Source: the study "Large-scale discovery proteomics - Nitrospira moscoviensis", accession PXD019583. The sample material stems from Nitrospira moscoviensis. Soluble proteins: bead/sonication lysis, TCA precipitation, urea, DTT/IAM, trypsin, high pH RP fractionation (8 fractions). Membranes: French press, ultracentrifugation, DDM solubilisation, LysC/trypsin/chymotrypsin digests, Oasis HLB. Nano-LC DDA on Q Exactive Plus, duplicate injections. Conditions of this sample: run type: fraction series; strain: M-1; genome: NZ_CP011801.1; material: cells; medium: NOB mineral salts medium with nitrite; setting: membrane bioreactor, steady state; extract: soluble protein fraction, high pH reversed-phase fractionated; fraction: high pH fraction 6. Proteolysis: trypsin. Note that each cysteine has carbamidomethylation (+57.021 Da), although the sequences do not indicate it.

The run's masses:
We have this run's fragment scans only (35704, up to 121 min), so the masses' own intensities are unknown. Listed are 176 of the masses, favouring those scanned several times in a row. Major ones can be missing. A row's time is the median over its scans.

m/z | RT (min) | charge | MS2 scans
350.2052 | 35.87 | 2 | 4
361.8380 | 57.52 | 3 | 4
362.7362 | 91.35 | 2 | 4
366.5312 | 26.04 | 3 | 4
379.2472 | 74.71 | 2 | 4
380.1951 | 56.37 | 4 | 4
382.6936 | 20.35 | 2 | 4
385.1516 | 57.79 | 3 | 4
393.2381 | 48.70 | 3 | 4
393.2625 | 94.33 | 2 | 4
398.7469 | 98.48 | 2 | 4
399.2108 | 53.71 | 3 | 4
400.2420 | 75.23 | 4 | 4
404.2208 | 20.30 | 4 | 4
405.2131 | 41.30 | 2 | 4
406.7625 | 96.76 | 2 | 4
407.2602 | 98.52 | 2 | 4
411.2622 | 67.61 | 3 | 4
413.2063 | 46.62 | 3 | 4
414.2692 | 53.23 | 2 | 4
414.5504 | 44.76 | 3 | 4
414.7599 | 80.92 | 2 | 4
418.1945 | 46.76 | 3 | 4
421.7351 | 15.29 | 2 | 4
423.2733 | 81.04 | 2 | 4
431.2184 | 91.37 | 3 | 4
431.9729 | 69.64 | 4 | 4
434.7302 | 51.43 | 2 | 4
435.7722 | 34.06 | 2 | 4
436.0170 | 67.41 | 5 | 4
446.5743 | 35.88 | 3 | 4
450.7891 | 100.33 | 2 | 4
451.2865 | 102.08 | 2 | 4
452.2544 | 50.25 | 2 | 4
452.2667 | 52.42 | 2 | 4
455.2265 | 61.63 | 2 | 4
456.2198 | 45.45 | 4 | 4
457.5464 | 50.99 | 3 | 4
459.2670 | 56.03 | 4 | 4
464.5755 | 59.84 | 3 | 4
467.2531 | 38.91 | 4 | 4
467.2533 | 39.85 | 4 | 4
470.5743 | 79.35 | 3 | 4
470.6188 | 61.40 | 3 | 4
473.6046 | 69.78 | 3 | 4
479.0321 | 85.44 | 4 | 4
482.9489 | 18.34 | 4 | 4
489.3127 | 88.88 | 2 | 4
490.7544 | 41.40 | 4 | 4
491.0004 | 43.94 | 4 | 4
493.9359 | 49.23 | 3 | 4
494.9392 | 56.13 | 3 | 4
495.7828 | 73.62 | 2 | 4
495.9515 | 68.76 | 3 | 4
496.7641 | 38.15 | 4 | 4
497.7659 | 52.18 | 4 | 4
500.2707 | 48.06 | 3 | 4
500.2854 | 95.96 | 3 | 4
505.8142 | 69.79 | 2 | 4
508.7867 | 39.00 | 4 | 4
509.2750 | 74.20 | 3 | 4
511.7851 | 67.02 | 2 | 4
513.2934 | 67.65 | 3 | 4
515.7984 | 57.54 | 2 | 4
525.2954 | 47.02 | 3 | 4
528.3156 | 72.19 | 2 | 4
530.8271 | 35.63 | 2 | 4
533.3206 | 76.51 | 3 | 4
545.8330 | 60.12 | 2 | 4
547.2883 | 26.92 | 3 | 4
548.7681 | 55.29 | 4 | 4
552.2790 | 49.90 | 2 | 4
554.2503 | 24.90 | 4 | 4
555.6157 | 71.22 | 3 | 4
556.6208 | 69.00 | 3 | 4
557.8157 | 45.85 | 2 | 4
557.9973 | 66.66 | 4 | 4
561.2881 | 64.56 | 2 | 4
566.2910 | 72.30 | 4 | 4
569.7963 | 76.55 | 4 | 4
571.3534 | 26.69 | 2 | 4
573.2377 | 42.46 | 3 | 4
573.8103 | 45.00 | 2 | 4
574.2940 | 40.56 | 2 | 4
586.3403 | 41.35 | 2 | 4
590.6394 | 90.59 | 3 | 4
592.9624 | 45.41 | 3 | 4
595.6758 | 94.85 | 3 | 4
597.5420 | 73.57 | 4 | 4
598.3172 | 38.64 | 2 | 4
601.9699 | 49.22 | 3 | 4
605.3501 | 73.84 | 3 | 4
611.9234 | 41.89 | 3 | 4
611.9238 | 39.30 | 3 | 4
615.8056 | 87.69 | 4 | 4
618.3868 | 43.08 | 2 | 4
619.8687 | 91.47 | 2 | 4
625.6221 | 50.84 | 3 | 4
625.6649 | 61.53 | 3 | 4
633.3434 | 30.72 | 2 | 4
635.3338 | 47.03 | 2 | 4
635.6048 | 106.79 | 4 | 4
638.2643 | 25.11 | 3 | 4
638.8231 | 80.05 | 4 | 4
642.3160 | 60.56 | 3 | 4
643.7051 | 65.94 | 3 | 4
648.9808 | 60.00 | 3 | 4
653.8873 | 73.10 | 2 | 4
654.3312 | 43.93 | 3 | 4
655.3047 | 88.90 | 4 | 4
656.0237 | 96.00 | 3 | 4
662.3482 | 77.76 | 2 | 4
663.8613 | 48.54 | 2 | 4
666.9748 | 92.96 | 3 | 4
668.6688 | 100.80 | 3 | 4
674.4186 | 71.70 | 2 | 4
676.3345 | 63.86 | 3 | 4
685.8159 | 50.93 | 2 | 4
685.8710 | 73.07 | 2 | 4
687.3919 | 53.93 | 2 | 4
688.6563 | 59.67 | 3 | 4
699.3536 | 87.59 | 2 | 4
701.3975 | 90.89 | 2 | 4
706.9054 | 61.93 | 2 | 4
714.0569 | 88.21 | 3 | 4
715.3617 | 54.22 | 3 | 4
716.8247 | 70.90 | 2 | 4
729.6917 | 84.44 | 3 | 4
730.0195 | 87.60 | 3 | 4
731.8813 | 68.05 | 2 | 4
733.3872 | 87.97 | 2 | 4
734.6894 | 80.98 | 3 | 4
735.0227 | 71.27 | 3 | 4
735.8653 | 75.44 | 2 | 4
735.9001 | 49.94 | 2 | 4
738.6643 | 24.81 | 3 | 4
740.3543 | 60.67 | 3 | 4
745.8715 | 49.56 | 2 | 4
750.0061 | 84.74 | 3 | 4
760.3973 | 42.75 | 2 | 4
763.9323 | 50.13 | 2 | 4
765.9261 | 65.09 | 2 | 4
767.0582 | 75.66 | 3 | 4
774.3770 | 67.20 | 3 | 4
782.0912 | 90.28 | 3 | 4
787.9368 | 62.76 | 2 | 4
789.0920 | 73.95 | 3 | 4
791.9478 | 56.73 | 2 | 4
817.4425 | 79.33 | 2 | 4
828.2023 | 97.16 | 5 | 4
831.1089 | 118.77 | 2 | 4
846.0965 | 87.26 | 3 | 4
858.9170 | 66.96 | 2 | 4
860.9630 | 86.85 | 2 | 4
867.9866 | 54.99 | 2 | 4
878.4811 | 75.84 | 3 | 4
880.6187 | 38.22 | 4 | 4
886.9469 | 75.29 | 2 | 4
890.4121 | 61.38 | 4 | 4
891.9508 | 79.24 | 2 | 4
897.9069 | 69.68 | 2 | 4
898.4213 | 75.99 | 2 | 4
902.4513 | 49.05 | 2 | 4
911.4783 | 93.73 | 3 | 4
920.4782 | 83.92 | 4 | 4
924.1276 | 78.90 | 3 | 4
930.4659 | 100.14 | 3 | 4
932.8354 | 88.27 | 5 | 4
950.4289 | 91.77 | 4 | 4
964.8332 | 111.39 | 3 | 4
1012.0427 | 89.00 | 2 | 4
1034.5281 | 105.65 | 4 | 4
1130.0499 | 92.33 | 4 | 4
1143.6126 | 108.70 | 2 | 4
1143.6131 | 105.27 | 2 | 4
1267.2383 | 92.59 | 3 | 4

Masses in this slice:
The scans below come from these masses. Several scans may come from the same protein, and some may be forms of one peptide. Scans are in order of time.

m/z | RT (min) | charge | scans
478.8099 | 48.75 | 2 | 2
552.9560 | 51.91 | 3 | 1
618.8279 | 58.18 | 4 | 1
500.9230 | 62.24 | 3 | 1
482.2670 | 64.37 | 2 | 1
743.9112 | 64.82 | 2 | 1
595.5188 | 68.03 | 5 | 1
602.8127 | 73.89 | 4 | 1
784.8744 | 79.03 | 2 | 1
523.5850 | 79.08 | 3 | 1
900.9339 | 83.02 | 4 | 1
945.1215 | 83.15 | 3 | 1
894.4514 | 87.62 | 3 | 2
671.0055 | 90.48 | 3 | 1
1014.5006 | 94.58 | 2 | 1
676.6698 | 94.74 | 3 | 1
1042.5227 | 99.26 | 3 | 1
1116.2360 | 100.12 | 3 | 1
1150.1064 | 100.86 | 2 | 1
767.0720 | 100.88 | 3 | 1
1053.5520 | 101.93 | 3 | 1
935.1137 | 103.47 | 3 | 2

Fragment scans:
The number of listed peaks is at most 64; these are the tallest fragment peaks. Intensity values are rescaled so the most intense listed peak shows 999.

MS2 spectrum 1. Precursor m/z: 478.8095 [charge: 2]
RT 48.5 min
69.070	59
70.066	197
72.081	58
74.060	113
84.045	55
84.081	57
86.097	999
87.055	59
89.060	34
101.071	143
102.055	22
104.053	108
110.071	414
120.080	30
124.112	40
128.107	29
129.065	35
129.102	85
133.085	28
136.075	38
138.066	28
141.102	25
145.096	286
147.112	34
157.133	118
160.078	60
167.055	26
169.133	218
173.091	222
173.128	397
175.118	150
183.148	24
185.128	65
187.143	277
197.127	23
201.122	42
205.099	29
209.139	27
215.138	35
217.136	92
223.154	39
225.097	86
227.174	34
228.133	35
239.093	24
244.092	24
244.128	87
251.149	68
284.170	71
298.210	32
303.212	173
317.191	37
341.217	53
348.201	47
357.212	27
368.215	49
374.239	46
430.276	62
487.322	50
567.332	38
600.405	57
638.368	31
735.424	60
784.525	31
Labelled peaks:
y1: 147.112
y3: 374.239
y4: 487.322
y5: 600.405
y7: 784.525
b2: 173.091
b3: 244.128
b4: 357.212
y1-H2O: 129.102
a1: 74.060
a2: 145.096
internal AII: 298.210
internal ILN: 341.217
imm. K-NH3: 84.081
imm. L/I: 86.097
imm. N: 87.055
Proposed sequence: TAAIILNIK
Conf.: 99%
Source protein: Outer membrane protein assembly factor BamA (NITMOv2_3540, A0A0K2GH52)

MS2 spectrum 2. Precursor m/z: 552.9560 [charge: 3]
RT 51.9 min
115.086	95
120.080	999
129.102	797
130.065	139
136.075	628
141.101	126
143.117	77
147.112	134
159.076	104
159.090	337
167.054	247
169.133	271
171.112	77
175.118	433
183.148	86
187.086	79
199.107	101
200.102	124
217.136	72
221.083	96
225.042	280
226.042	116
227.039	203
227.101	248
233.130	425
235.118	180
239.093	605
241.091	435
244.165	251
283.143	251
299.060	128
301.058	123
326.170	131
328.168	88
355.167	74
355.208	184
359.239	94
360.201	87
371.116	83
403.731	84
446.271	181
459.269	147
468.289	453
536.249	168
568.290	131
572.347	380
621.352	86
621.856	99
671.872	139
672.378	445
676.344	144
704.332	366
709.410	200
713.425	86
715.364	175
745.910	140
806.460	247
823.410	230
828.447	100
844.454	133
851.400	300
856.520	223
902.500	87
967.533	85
Labelled peaks:
y1: 175.118
y4: 459.269
y5: 572.347
y6: 709.410
y6++: 355.208
y7: 806.460
y7++: 403.731
b4: 536.249
b6: 704.332
b7: 851.400
a7: 823.410
imm. F: 120.080
imm. Y: 136.075
Proposed sequence: RYESPAFPHLNLGR
Conf.: 99%
Source protein: Tetratricopeptide repeat protein (NITMOv2_0946, A0A0K2G8W4)

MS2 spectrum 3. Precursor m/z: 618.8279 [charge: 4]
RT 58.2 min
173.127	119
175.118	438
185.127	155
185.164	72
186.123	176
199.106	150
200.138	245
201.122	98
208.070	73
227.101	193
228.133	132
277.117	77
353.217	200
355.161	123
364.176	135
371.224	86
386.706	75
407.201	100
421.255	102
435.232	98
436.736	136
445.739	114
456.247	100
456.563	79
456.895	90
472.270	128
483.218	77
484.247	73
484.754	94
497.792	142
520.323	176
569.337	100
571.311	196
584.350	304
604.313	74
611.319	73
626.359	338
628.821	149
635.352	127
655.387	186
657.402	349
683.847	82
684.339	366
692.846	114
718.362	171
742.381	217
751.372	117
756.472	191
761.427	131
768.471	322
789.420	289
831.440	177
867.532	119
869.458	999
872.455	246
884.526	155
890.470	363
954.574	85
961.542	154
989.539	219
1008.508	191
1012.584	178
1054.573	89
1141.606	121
Labelled peaks:
y1: 175.118
y3: 421.255
y4: 520.323
y5: 635.352
y6++: 386.706
y7: 869.458
y7++: 435.232
y9: 1054.573
y10: 1141.606
y10++: 571.311
y11++: 628.821
y12++: 692.846
y13++: 742.381
b4: 456.247
b5: 569.337
b6: 626.359
b7: 789.420
b8: 890.470
b8++: 445.739
b9: 989.539
y12-H2O++: 683.847
y12-NH3++: 684.339
b8-H2O: 872.455
b8-H2O++: 436.736
a7: 761.427
a9: 961.542
internal TV-CO: 173.127
internal GK: 186.123
internal VQ-CO: 200.138
internal TV: 201.122
internal VQ: 228.133
Proposed sequence: RLGELGYTVVQDSGKPHDVVFR
Conf.: 99%
Source protein: HEAT repeat domain-containing protein (NITMOv2_0196, A0A0K2G6N6)

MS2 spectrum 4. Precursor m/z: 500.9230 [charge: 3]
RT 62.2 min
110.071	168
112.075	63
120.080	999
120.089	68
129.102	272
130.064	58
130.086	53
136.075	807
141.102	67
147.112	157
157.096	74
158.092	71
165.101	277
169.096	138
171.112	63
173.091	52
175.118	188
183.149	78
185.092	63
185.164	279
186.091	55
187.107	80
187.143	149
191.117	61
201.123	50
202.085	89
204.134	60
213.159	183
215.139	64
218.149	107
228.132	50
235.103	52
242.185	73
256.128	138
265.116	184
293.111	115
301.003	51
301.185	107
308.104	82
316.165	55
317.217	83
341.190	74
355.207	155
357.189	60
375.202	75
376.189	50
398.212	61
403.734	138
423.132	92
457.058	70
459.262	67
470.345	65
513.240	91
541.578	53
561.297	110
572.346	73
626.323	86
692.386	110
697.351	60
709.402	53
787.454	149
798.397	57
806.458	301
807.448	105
Compared with scan 2, this peptide measures about 156.10 Da lighter. The peaks in common include scan 2's y1, y4, y5, y6, y6++, y7 and y7++.
Labelled peaks:
y1: 175.118
y4: 459.262
y5: 572.346
y6: 709.402
y6++: 355.207
y7: 806.458
y7++: 403.734
b2: 293.111
y1-NH3: 158.092
y6-NH3: 692.386
a2: 265.116
internal PA-CO: 141.102
internal SP-CO: 157.096
internal PA: 169.096
internal LG: 171.112
internal SP: 185.092
internal LN: 228.132
internal SPA: 256.128
internal PAF: 316.165
imm. H: 110.071
imm. F: 120.080
imm. Y: 136.075
Proposed sequence: YESPAFPHLNLGR
Conf.: 99%
Source protein: Tetratricopeptide repeat protein (NITMOv2_0946, A0A0K2G8W4)

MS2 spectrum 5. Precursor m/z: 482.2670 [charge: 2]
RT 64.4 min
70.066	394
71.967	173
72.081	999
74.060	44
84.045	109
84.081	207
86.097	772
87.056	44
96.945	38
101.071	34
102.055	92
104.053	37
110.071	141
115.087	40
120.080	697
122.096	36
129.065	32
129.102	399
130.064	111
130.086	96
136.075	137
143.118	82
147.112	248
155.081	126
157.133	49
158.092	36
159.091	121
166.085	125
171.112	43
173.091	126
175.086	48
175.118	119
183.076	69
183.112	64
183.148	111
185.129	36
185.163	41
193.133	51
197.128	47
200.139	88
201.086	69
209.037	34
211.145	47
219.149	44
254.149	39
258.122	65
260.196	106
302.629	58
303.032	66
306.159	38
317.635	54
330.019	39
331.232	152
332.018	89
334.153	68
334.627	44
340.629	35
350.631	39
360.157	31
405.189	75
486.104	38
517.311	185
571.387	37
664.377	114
Labelled peaks:
y1: 147.112
y2: 260.196
y3: 331.232
y4: 517.311
y5: 664.377
b2: 201.086
y1-H2O: 129.102
y1-NH3: 130.086
b2-H2O: 183.076
a1: 102.055
a2: 173.091
internal AV-CO: 143.118
internal AI-CO: 157.133
internal AV: 171.112
internal AI: 185.129
internal WA: 258.122
internal FW-CO: 306.159
internal FW: 334.153
internal FWA: 405.189
imm. V: 72.081
imm. E-H2O: 84.045
imm. K-NH3: 84.081
imm. L/I: 86.097
imm. F: 120.080
imm. W: 159.091
Proposed sequence: EAVFWAIK
Conf.: 99%
Source protein: HEAT repeat domain-containing protein (NITMOv2_0196, A0A0K2G6N6)

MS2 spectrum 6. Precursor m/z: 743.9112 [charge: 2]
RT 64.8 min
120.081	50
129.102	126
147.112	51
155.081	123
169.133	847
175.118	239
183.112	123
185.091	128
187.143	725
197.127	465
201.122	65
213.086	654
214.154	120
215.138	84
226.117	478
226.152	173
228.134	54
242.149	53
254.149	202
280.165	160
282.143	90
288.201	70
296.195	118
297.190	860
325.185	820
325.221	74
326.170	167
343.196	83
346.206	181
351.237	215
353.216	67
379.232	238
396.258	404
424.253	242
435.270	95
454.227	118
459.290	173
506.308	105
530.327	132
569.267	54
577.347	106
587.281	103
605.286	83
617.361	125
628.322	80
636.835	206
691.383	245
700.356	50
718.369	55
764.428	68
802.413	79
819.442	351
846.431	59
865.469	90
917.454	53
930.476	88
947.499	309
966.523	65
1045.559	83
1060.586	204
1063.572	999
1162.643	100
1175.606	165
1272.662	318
Labelled peaks:
y1: 147.112
y4: 346.206
y5: 459.290
y6: 530.327
y7: 617.361
y8: 764.428
y9: 865.469
y10: 966.523
y11: 1063.572
y12: 1162.643
b3: 226.117
b4: 325.185
b5: 424.253
y1-H2O: 129.102
y2-NH3: 201.122
y11-H2O: 1045.559
a4: 297.190
a5: 396.258
internal ALG: 242.149
internal GPV: 254.149
internal PVV: 296.195
internal GPVV: 353.216
internal PTTFSA: 605.286
imm. F: 120.081
Proposed sequence: AGPVVPTTFSALGAAK
Conf.: 99%
Source protein: Outer membrane protein assembly factor BamA (NITMOv2_3540, A0A0K2GH52)
Apparently also in the isolation window: TIPDLQQNAAFIR (2+, m/z 743.90): y1 175.118, b2 215.138, y2 288.201, y3 435.270, y4 506.308, y5 577.347, y6 691.383, y7 819.442, y8 947.499, y9 1060.586, y10 1175.606, y11 1272.662

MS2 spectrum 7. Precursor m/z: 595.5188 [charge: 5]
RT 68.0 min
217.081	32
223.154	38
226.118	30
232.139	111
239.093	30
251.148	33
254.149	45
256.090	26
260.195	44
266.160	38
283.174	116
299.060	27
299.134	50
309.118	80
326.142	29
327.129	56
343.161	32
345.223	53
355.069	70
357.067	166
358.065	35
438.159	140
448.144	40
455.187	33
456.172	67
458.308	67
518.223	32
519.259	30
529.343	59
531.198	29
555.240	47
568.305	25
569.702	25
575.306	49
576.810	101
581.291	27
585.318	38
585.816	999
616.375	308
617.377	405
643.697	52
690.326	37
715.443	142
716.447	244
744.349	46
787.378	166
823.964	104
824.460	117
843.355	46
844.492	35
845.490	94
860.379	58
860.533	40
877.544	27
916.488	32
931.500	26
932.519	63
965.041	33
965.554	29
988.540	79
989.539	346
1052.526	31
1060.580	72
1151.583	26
Labelled peaks: -
Proposed sequence: no reliable match

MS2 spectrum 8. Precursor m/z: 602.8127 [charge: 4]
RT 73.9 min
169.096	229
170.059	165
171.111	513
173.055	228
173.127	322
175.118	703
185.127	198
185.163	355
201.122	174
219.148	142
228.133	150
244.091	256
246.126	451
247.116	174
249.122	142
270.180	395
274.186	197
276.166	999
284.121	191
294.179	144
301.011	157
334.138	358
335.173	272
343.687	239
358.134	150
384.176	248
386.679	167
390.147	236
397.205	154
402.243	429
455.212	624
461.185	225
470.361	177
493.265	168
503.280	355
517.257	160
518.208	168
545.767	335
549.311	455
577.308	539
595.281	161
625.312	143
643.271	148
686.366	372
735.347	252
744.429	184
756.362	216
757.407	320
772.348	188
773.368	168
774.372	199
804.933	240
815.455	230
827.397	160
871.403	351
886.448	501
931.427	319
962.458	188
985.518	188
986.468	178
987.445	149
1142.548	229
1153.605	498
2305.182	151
Labelled peaks:
y1: 175.118
y2: 274.186
y4: 402.243
y5: 549.311
y6: 686.366
y6++: 343.687
y7: 757.407
y8: 886.448
y9: 985.518
y9++: 493.265
y11: 1153.605
y11++: 577.308
b2: 171.111
b3: 270.180
y6-NH3++: 335.173
internal AGV: 228.133
internal DPA: 284.121
internal PAVE: 397.205
Proposed sequence: IGVIADTHGLYDPAVEAHFAGVR
Conf.: 99%
Source protein: Phosphoesterase (NITMOv2_4559, A0A0K2GJ10)

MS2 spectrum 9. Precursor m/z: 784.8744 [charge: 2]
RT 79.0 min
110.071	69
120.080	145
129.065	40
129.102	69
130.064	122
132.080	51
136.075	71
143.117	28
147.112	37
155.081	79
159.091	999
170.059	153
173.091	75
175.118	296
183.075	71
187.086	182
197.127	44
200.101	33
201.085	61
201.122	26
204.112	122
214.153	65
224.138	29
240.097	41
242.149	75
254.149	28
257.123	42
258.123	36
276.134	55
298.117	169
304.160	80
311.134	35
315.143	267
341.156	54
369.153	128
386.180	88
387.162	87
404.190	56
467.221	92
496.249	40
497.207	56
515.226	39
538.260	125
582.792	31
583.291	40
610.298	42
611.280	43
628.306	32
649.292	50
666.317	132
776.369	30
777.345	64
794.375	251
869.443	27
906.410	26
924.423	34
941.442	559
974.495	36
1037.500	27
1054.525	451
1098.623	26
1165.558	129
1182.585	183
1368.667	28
Labelled peaks:
y1: 175.118
y2: 304.160
y3: 467.221
y4: 538.260
y5: 666.317
y6: 794.375
y7: 941.442
y8: 1054.525
y9: 1182.585
y10: 1368.667
b2: 201.085
b3: 387.162
b4: 515.226
b5: 628.306
y5-NH3: 649.292
y6-NH3: 777.345
y7-NH3: 924.423
y8-NH3: 1037.500
y9-NH3: 1165.558
y9-H2O++: 582.792
b2-H2O: 183.075
b3-H2O: 369.153
b4-H2O: 497.207
b5-H2O: 610.298
b5-NH3: 611.280
a2: 173.091
precursor-NH3++: 776.369
internal QA: 200.101
internal QL-CO: 214.153
internal QL: 242.149
internal QQ: 257.123
internal AW: 258.123
internal FQ: 276.134
internal WQ: 315.143
internal AWQ: 386.180
internal FQQ: 404.190
imm. F: 120.080
imm. Y: 136.075
imm. W: 159.091
y9-H2O++ M+1: 583.291
Proposed sequence: EAWQLFQQAYER
Conf.: 99%
Source protein: Tetratricopeptide repeat protein (NITMOv2_0946, A0A0K2G8W4)

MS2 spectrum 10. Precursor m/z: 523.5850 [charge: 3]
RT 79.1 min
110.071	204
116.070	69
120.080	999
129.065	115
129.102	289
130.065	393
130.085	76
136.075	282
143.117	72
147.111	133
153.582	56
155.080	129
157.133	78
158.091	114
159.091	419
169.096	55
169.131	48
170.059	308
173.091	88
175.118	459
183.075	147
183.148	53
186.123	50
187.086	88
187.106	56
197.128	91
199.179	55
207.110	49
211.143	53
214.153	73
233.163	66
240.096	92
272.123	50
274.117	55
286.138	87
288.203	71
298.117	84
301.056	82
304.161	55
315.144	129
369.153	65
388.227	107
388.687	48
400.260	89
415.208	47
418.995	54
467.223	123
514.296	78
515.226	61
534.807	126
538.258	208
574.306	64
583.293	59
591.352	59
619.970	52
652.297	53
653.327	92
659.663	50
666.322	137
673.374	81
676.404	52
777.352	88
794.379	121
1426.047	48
Same neutral mass as scan 9, at another charge and at about the same time. Shared peaks include scan 9's b4, y1, y2, y3, y4, y5 and y6.
Labelled peaks:
y1: 175.118
y2: 304.161
y3: 467.223
y4: 538.258
y5: 666.322
y6: 794.379
b4: 515.226
y1-NH3: 158.091
y6-NH3: 777.352
y6-H2O++: 388.687
y9-NH3++: 583.293
b2-H2O: 183.075
b3-H2O: 369.153
a2: 173.091
internal WQ: 315.144
imm. F: 120.080
imm. Y: 136.075
imm. W: 159.091
Proposed sequence: EAWQLFQQAYER
Conf.: 99%
Source protein: Tetratricopeptide repeat protein (NITMOv2_0946, A0A0K2G8W4)

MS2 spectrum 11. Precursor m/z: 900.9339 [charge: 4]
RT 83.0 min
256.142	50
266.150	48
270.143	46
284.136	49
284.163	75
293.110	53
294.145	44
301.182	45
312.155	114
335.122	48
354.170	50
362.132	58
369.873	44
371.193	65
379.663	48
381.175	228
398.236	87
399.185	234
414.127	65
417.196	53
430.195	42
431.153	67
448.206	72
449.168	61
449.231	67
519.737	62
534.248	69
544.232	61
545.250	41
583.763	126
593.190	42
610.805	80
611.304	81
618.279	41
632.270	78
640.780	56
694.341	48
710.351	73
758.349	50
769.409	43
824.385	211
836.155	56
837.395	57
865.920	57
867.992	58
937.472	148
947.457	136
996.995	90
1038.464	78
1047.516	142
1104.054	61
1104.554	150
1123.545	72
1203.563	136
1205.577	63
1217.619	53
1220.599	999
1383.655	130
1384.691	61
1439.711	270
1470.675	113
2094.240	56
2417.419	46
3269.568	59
Labelled peaks:
y13: 1439.711
y16++: 865.920
y17++: 947.457
y18++: 996.995
y19++: 1047.516
y20++: 1104.054
y22++: 1217.619
b10: 1038.464
b10++: 519.737
b11++: 583.763
b12++: 640.780
b12-NH3++: 632.270
y20++ M+1: 1104.554
Proposed sequence: NGGTLHTNENQNLLTVYGPHPFGLEYSSEALAR as its M+1 isotope
Conf.: 70%
Not ruled out: NGGTLHTNENQN(+0.98)LLTVYGPHPFGLEYSSEALAR, 15%
Deamidation and a 13C precursor both add about 1 Da.
Source protein: Uncharacterized protein (NITMOv2_1258, A0A0K2G9P0)

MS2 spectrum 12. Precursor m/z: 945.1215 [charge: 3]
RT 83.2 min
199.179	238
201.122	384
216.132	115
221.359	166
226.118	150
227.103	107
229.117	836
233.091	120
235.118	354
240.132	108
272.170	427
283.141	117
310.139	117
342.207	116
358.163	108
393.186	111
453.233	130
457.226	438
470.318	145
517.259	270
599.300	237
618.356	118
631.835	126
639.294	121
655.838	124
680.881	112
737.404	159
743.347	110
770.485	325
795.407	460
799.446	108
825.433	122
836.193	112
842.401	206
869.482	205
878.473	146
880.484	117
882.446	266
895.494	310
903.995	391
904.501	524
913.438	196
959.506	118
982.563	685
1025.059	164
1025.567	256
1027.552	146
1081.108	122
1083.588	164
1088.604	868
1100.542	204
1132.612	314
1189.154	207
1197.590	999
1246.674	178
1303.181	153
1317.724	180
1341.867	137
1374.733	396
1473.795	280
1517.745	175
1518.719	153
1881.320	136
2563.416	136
Labelled peaks: -
Proposed sequence: unknown

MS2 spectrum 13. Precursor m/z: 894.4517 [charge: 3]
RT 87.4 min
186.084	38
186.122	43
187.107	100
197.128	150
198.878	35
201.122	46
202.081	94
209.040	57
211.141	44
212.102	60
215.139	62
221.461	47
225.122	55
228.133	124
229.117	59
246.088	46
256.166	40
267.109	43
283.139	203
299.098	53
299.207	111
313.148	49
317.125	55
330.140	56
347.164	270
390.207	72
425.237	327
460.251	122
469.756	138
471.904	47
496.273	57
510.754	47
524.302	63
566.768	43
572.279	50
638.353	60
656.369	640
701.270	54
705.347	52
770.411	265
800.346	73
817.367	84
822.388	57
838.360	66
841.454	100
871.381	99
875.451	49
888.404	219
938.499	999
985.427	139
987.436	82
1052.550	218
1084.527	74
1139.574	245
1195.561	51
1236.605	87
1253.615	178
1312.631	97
Labelled peaks: -
Proposed sequence: unassigned

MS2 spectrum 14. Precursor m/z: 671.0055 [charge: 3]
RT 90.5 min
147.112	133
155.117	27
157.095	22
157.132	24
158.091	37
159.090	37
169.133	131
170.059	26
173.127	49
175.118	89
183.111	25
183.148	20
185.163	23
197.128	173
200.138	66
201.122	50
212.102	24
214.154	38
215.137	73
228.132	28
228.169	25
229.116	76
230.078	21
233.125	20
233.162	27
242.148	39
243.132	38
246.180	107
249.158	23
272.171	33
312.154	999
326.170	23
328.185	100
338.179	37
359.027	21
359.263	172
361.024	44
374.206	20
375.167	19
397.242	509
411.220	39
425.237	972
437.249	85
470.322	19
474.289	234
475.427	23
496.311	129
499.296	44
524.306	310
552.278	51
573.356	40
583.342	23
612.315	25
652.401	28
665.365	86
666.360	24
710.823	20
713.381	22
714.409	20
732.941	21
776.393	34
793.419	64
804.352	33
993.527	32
Labelled peaks:
y1: 175.118
y2: 338.179
y3: 437.249
y4: 552.278
y5: 665.365
y6: 793.419
y8: 993.527
b2: 212.102
b3: 375.167
b7: 804.352
y1-NH3: 158.091
y6-NH3: 776.393
Proposed sequence: NPYLNDSLTSLQLDVYR
Conf.: 90%
Source protein: Outer membrane protein assembly factor BamA (NITMOv2_3540, A0A0K2GH52)

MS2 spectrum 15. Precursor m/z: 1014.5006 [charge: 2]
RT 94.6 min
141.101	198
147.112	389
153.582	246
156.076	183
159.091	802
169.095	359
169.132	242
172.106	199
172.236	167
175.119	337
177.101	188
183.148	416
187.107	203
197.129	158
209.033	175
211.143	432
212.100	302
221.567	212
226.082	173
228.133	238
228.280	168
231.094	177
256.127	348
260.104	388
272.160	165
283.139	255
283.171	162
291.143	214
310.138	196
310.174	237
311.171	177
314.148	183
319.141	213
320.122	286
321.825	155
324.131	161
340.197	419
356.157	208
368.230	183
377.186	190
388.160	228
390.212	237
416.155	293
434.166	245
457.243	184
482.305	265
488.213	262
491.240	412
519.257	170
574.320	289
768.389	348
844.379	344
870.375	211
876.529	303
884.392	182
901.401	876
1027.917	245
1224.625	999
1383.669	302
Labelled peaks:
y1: 147.112
y2: 310.174
y3: 457.243
y7: 844.379
y8: 901.401
y11: 1224.625
Proposed sequence: VGGGFDLGTPLLGGTNDFYK
Conf.: 90%
Source protein: Outer membrane protein assembly factor BamA (NITMOv2_3540, A0A0K2GH52)

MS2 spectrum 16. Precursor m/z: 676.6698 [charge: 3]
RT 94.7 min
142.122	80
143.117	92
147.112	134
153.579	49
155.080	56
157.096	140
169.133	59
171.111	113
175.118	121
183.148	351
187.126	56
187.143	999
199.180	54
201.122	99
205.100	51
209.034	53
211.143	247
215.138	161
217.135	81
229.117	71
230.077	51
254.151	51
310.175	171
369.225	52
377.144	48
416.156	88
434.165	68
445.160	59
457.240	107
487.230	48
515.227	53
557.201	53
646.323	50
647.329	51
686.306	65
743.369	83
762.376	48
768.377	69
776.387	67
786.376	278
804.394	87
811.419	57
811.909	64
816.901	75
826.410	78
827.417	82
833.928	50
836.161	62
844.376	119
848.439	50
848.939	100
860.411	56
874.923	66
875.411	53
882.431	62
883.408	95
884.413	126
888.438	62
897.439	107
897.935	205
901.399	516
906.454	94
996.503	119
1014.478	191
Same neutral mass as scan 15, at another charge and at about the same time. The peaks in common include scan 15's y1, y2, y3, y7 and y8.
Labelled peaks:
y1: 147.112
y2: 310.175
y3: 457.240
y5: 686.306
y7: 844.376
y8: 901.399
y9: 1014.478
b2: 157.096
b7: 646.323
b9: 804.394
b6-H2O: 515.227
b9-H2O: 786.376
b10-H2O: 883.408
b11-H2O: 996.503
a9: 776.387
internal NDF: 377.144
Proposed sequence: VGGGFDLGTPLLGGTNDFYK
Conf.: 99%
Source protein: Outer membrane protein assembly factor BamA (NITMOv2_3540, A0A0K2GH52)

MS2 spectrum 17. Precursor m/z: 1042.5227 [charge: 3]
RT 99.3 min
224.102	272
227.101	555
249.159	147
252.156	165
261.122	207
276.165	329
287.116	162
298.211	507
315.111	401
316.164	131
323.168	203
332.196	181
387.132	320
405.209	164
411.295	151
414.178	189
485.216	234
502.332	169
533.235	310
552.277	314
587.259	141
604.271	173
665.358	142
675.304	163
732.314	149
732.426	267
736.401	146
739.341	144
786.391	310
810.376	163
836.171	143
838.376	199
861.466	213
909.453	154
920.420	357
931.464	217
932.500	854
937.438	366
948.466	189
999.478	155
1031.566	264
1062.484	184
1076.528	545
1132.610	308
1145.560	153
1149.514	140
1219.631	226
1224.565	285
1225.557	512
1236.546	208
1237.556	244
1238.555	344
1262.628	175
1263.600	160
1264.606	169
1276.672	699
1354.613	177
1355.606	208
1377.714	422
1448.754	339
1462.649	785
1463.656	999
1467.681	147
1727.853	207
Labelled peaks:
y4: 502.332
y6: 732.426
y7: 861.466
y8: 932.500
y9: 1031.566
y10: 1132.610
y11: 1219.631
y12: 1276.672
y13: 1377.714
y14: 1448.754
y18++: 931.464
b5: 533.235
b6: 604.271
b7: 675.304
b8: 838.376
b9: 937.438
b11: 1149.514
b9-NH3: 920.420
a8: 810.376
internal PGC: 315.111
internal AAYV: 405.209
internal PGCV: 414.178
internal PGCVA: 485.216
Proposed sequence: APSNYAAYVPDLPGCVATGSTVAETETLIR as its M+2 isotope
Conf.: 90%
Source protein: HicB-like antitoxin of toxin-antitoxin system domain-containing protein (NITMOv2_4354, A0A0K2GIF7)

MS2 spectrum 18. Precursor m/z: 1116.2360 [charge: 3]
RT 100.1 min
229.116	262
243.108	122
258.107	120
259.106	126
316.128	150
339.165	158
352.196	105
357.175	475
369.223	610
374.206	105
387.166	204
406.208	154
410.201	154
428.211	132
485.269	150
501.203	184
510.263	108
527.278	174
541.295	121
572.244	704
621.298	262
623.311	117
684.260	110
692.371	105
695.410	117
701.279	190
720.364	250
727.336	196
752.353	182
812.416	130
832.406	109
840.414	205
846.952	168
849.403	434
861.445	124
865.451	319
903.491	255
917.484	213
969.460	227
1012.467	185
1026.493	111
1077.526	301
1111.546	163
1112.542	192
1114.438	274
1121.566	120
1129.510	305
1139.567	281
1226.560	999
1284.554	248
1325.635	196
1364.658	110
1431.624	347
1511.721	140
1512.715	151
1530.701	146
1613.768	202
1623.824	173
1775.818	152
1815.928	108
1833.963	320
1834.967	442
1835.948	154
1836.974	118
Labelled peaks:
y14: 1511.721
b6: 727.336
b7: 840.414
b8: 969.460
b10: 1139.567
b15: 1623.824
b15++: 812.416
b17: 1833.963
b17++: 917.484
y14 M+1: 1512.715
b17 M+1: 1834.967
Proposed sequence: EAIEFHLEGLKADGLPIPPPNSQVEYVDVPA as its M+2 isotope
Conf.: 85%
Source protein: HicB-like antitoxin of toxin-antitoxin system domain-containing protein (NITMOv2_4354, A0A0K2GIF7)

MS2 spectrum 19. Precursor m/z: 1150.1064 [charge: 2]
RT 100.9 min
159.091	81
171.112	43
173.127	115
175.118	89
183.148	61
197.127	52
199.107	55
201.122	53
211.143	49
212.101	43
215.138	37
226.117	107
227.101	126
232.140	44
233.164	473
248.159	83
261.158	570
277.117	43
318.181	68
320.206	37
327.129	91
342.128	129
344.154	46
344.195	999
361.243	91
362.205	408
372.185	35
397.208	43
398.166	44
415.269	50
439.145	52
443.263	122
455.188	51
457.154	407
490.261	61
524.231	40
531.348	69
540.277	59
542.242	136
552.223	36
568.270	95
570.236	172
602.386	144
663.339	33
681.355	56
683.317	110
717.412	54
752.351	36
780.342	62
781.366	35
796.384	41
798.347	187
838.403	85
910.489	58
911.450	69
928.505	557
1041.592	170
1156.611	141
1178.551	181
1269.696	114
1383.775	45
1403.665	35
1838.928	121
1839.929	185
Labelled peaks:
y2: 248.159
y3: 361.243
y5: 531.348
y6: 602.386
y7: 717.412
y9: 928.505
y10: 1041.592
y11: 1156.611
y12: 1269.696
y17: 1838.928
b2: 261.158
b3: 362.205
y9-H2O: 910.489
y17-NH3++: 911.450
b3-H2O: 344.195
b4-H2O: 443.263
a2: 233.164
internal GI: 171.112
internal TV-CO: 173.127
internal LP-CO: 183.148
internal VP: 197.127
internal PE-CO: 199.107
internal TV: 201.122
internal LP: 211.143
internal PN: 212.101
internal IT: 215.138
internal PE: 227.101
internal PND: 327.129
internal PED: 342.128
internal PNDA: 398.166
internal PNDAG: 455.188
internal PEDD: 457.154
internal PNDAGI: 568.270
internal PEDDI: 570.236
internal PEDDII: 683.317
y17 M+1: 1839.929
Proposed sequence: FITVPEDDIIDLPNDAGILTK
Conf.: 95%
Source protein: Uncharacterized protein (NITMOv2_1318, A0A0K2G9U9)

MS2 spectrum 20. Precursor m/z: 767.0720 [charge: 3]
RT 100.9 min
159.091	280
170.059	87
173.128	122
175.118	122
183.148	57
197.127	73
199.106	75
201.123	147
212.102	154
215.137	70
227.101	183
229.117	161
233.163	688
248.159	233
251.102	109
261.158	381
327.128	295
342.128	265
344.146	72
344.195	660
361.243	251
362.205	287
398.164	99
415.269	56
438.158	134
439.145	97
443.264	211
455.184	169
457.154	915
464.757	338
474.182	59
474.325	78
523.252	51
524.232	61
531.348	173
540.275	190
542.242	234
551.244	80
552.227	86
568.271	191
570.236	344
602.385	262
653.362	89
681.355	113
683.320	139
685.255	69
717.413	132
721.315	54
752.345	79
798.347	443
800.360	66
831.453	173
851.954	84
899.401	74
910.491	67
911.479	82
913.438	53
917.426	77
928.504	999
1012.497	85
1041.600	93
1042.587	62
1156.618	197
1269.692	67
The same neutral mass as scan 19, at another charge and at about the same time. Recurring here: that scan's y3, y5, y6, y7, y9, y10, y11 and y12.
Labelled peaks:
y2: 248.159
y3: 361.243
y4: 474.325
y5: 531.348
y6: 602.385
y7: 717.413
y8: 831.453
y9: 928.504
y9++: 464.757
y10: 1041.600
y11: 1156.618
y12: 1269.692
b2: 261.158
b3: 362.205
b8: 917.426
y9-H2O: 910.491
y9-NH3: 911.479
b3-H2O: 344.195
b4-H2O: 443.264
b8-H2O: 899.401
b9-H2O: 1012.497
a2: 233.163
internal TV-CO: 173.128
internal VP: 197.127
internal PE-CO: 199.106
internal TV: 201.123
internal PN: 212.102
internal IT: 215.137
internal PE: 227.101
internal DI: 229.117
internal PND: 327.128
internal PED: 342.128
internal DDI: 344.146
internal PNDA: 398.164
internal PNDAG: 455.184
internal PEDD: 457.154
internal PNDAGI: 568.271
internal PEDDI: 570.236
internal PEDDII: 683.320
Proposed sequence: FITVPEDDIIDLPNDAGILTK
Conf.: 98%
Source protein: Uncharacterized protein (NITMOv2_1318, A0A0K2G9U9)

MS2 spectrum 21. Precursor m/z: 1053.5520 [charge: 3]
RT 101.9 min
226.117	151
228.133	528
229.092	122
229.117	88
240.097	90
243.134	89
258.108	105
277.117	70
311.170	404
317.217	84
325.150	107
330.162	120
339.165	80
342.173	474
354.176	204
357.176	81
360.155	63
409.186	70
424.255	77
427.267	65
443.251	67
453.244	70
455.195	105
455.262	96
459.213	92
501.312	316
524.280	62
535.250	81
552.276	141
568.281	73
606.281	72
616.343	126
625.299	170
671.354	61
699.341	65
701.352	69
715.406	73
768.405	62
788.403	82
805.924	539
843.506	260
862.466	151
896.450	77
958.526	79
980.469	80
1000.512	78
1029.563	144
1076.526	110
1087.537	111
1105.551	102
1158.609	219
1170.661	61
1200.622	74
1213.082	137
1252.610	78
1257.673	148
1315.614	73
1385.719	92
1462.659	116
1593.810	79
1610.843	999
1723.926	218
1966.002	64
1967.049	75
Labelled peaks:
y4: 501.312
y5: 616.343
y6: 715.406
y7: 843.506
y8: 958.526
y9: 1029.563
y10: 1158.609
y11: 1257.673
y14: 1610.843
y14++: 805.924
y15: 1723.926
y15++: 862.466
b2: 228.133
b3: 342.173
b4: 455.262
y14-NH3: 1593.810
b3-NH3: 325.150
b5-NH3: 552.276
b6-NH3: 699.341
a4: 427.267
internal PQ: 226.117
internal NN: 229.092
internal VE: 229.117
internal EI: 243.134
internal FE: 277.117
internal ETV: 330.162
internal QVE-H2O: 339.165
internal PQQ: 354.176
internal QVE: 357.176
internal NFF: 409.186
internal TVEI: 443.251
internal PQQV: 453.244
Proposed sequence: LNNLNFFETVEILPQQVEADKVDLNVR as its M+1 isotope
Conf.: 98%
Source protein: Outer membrane protein assembly factor BamA (NITMOv2_3540, A0A0K2GH52)

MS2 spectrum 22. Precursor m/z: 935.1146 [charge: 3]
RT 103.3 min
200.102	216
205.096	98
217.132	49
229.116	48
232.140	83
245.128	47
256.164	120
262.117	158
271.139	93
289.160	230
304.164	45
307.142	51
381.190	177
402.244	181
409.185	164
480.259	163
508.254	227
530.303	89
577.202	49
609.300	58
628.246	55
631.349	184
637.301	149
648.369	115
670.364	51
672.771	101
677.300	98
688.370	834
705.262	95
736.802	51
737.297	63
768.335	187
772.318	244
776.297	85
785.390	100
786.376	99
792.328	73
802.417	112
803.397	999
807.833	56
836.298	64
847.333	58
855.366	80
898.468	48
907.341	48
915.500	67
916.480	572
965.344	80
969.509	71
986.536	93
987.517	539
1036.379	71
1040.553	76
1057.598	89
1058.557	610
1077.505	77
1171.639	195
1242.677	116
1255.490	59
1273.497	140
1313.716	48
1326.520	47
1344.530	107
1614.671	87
Labelled peaks: -
Proposed sequence: no peptide assigned

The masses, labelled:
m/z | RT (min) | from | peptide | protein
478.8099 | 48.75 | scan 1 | TAAIILNIK | Outer membrane protein assembly factor BamA (A0A0K2GH52)
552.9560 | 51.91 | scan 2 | RYESPAFPHLNLGR | Tetratricopeptide repeat protein (A0A0K2G8W4)
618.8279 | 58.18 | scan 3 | RLGELGYTVVQDSGKPHDVVFR | HEAT repeat domain-containing protein (A0A0K2G6N6)
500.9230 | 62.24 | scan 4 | YESPAFPHLNLGR | Tetratricopeptide repeat protein (A0A0K2G8W4)
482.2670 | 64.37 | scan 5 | EAVFWAIK | HEAT repeat domain-containing protein (A0A0K2G6N6)
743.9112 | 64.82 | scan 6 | AGPVVPTTFSALGAAK | Outer membrane protein assembly factor BamA (A0A0K2GH52)
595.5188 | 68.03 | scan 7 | not assigned | -
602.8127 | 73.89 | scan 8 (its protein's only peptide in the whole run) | IGVIADTHGLYDPAVEAHFAGVR | Phosphoesterase (A0A0K2GJ10) (rests on one peptide)
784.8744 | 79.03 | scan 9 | EAWQLFQQAYER | Tetratricopeptide repeat protein (A0A0K2G8W4)
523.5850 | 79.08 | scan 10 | EAWQLFQQAYER | Tetratricopeptide repeat protein (A0A0K2G8W4)
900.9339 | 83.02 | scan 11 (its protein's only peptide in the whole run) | NGGTLHTNENQNLLTVYGPHPFGLEYSSEALAR as its M+1 isotope (uncertain) | Uncharacterized protein (A0A0K2G9P0) (rests on one peptide)
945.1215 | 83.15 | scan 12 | not assigned | -
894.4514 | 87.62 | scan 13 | not assigned | -
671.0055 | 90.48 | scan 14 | NPYLNDSLTSLQLDVYR | Outer membrane protein assembly factor BamA (A0A0K2GH52)
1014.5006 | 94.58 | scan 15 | VGGGFDLGTPLLGGTNDFYK | Outer membrane protein assembly factor BamA (A0A0K2GH52)
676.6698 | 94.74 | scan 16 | VGGGFDLGTPLLGGTNDFYK | Outer membrane protein assembly factor BamA (A0A0K2GH52)
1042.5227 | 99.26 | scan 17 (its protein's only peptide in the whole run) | APSNYAAYVPDLPGCVATGSTVAETETLIR as its M+2 isotope | HicB-like antitoxin of toxin-antitoxin system domain-containing protein (A0A0K2GIF7) (rests on one peptide)
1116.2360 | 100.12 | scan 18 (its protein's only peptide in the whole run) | EAIEFHLEGLKADGLPIPPPNSQVEYVDVPA as its M+2 isotope | HicB-like antitoxin of toxin-antitoxin system domain-containing protein (A0A0K2GIF7) (rests on one peptide)
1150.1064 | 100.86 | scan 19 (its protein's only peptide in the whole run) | FITVPEDDIIDLPNDAGILTK | Uncharacterized protein (A0A0K2G9U9) (rests on one peptide)
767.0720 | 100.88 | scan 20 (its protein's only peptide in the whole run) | FITVPEDDIIDLPNDAGILTK | Uncharacterized protein (A0A0K2G9U9) (rests on one peptide)
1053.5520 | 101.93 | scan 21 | LNNLNFFETVEILPQQVEADKVDLNVR as its M+1 isotope | Outer membrane protein assembly factor BamA (A0A0K2GH52)
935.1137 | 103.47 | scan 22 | not assigned | -

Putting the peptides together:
- Scans 1, 6, 14, 15, 16 and 21: 5 peptides of Outer membrane protein assembly factor BamA (NITMOv2_3540, A0A0K2GH52). These scans cover residues 363-371, 418-444, 502-518, 606-625 and 681-696 of its 780 residues.
- Scans 2, 4, 9 and 10: 3 peptides of Tetratricopeptide repeat protein (NITMOv2_0946, A0A0K2G8W4). These scans cover residues 19-30 and 118-131 of its 171 residues.
- Scans 3 and 5: 2 peptides of HEAT repeat domain-containing protein (NITMOv2_0196, A0A0K2G6N6). These scans cover residues 68-89 and 343-350 of its 359 residues.
- Scans 17 and 18: 2 peptides of HicB-like antitoxin of toxin-antitoxin system domain-containing protein (NITMOv2_4354, A0A0K2GIF7). These scans cover residues 10-70 of its 70 residues.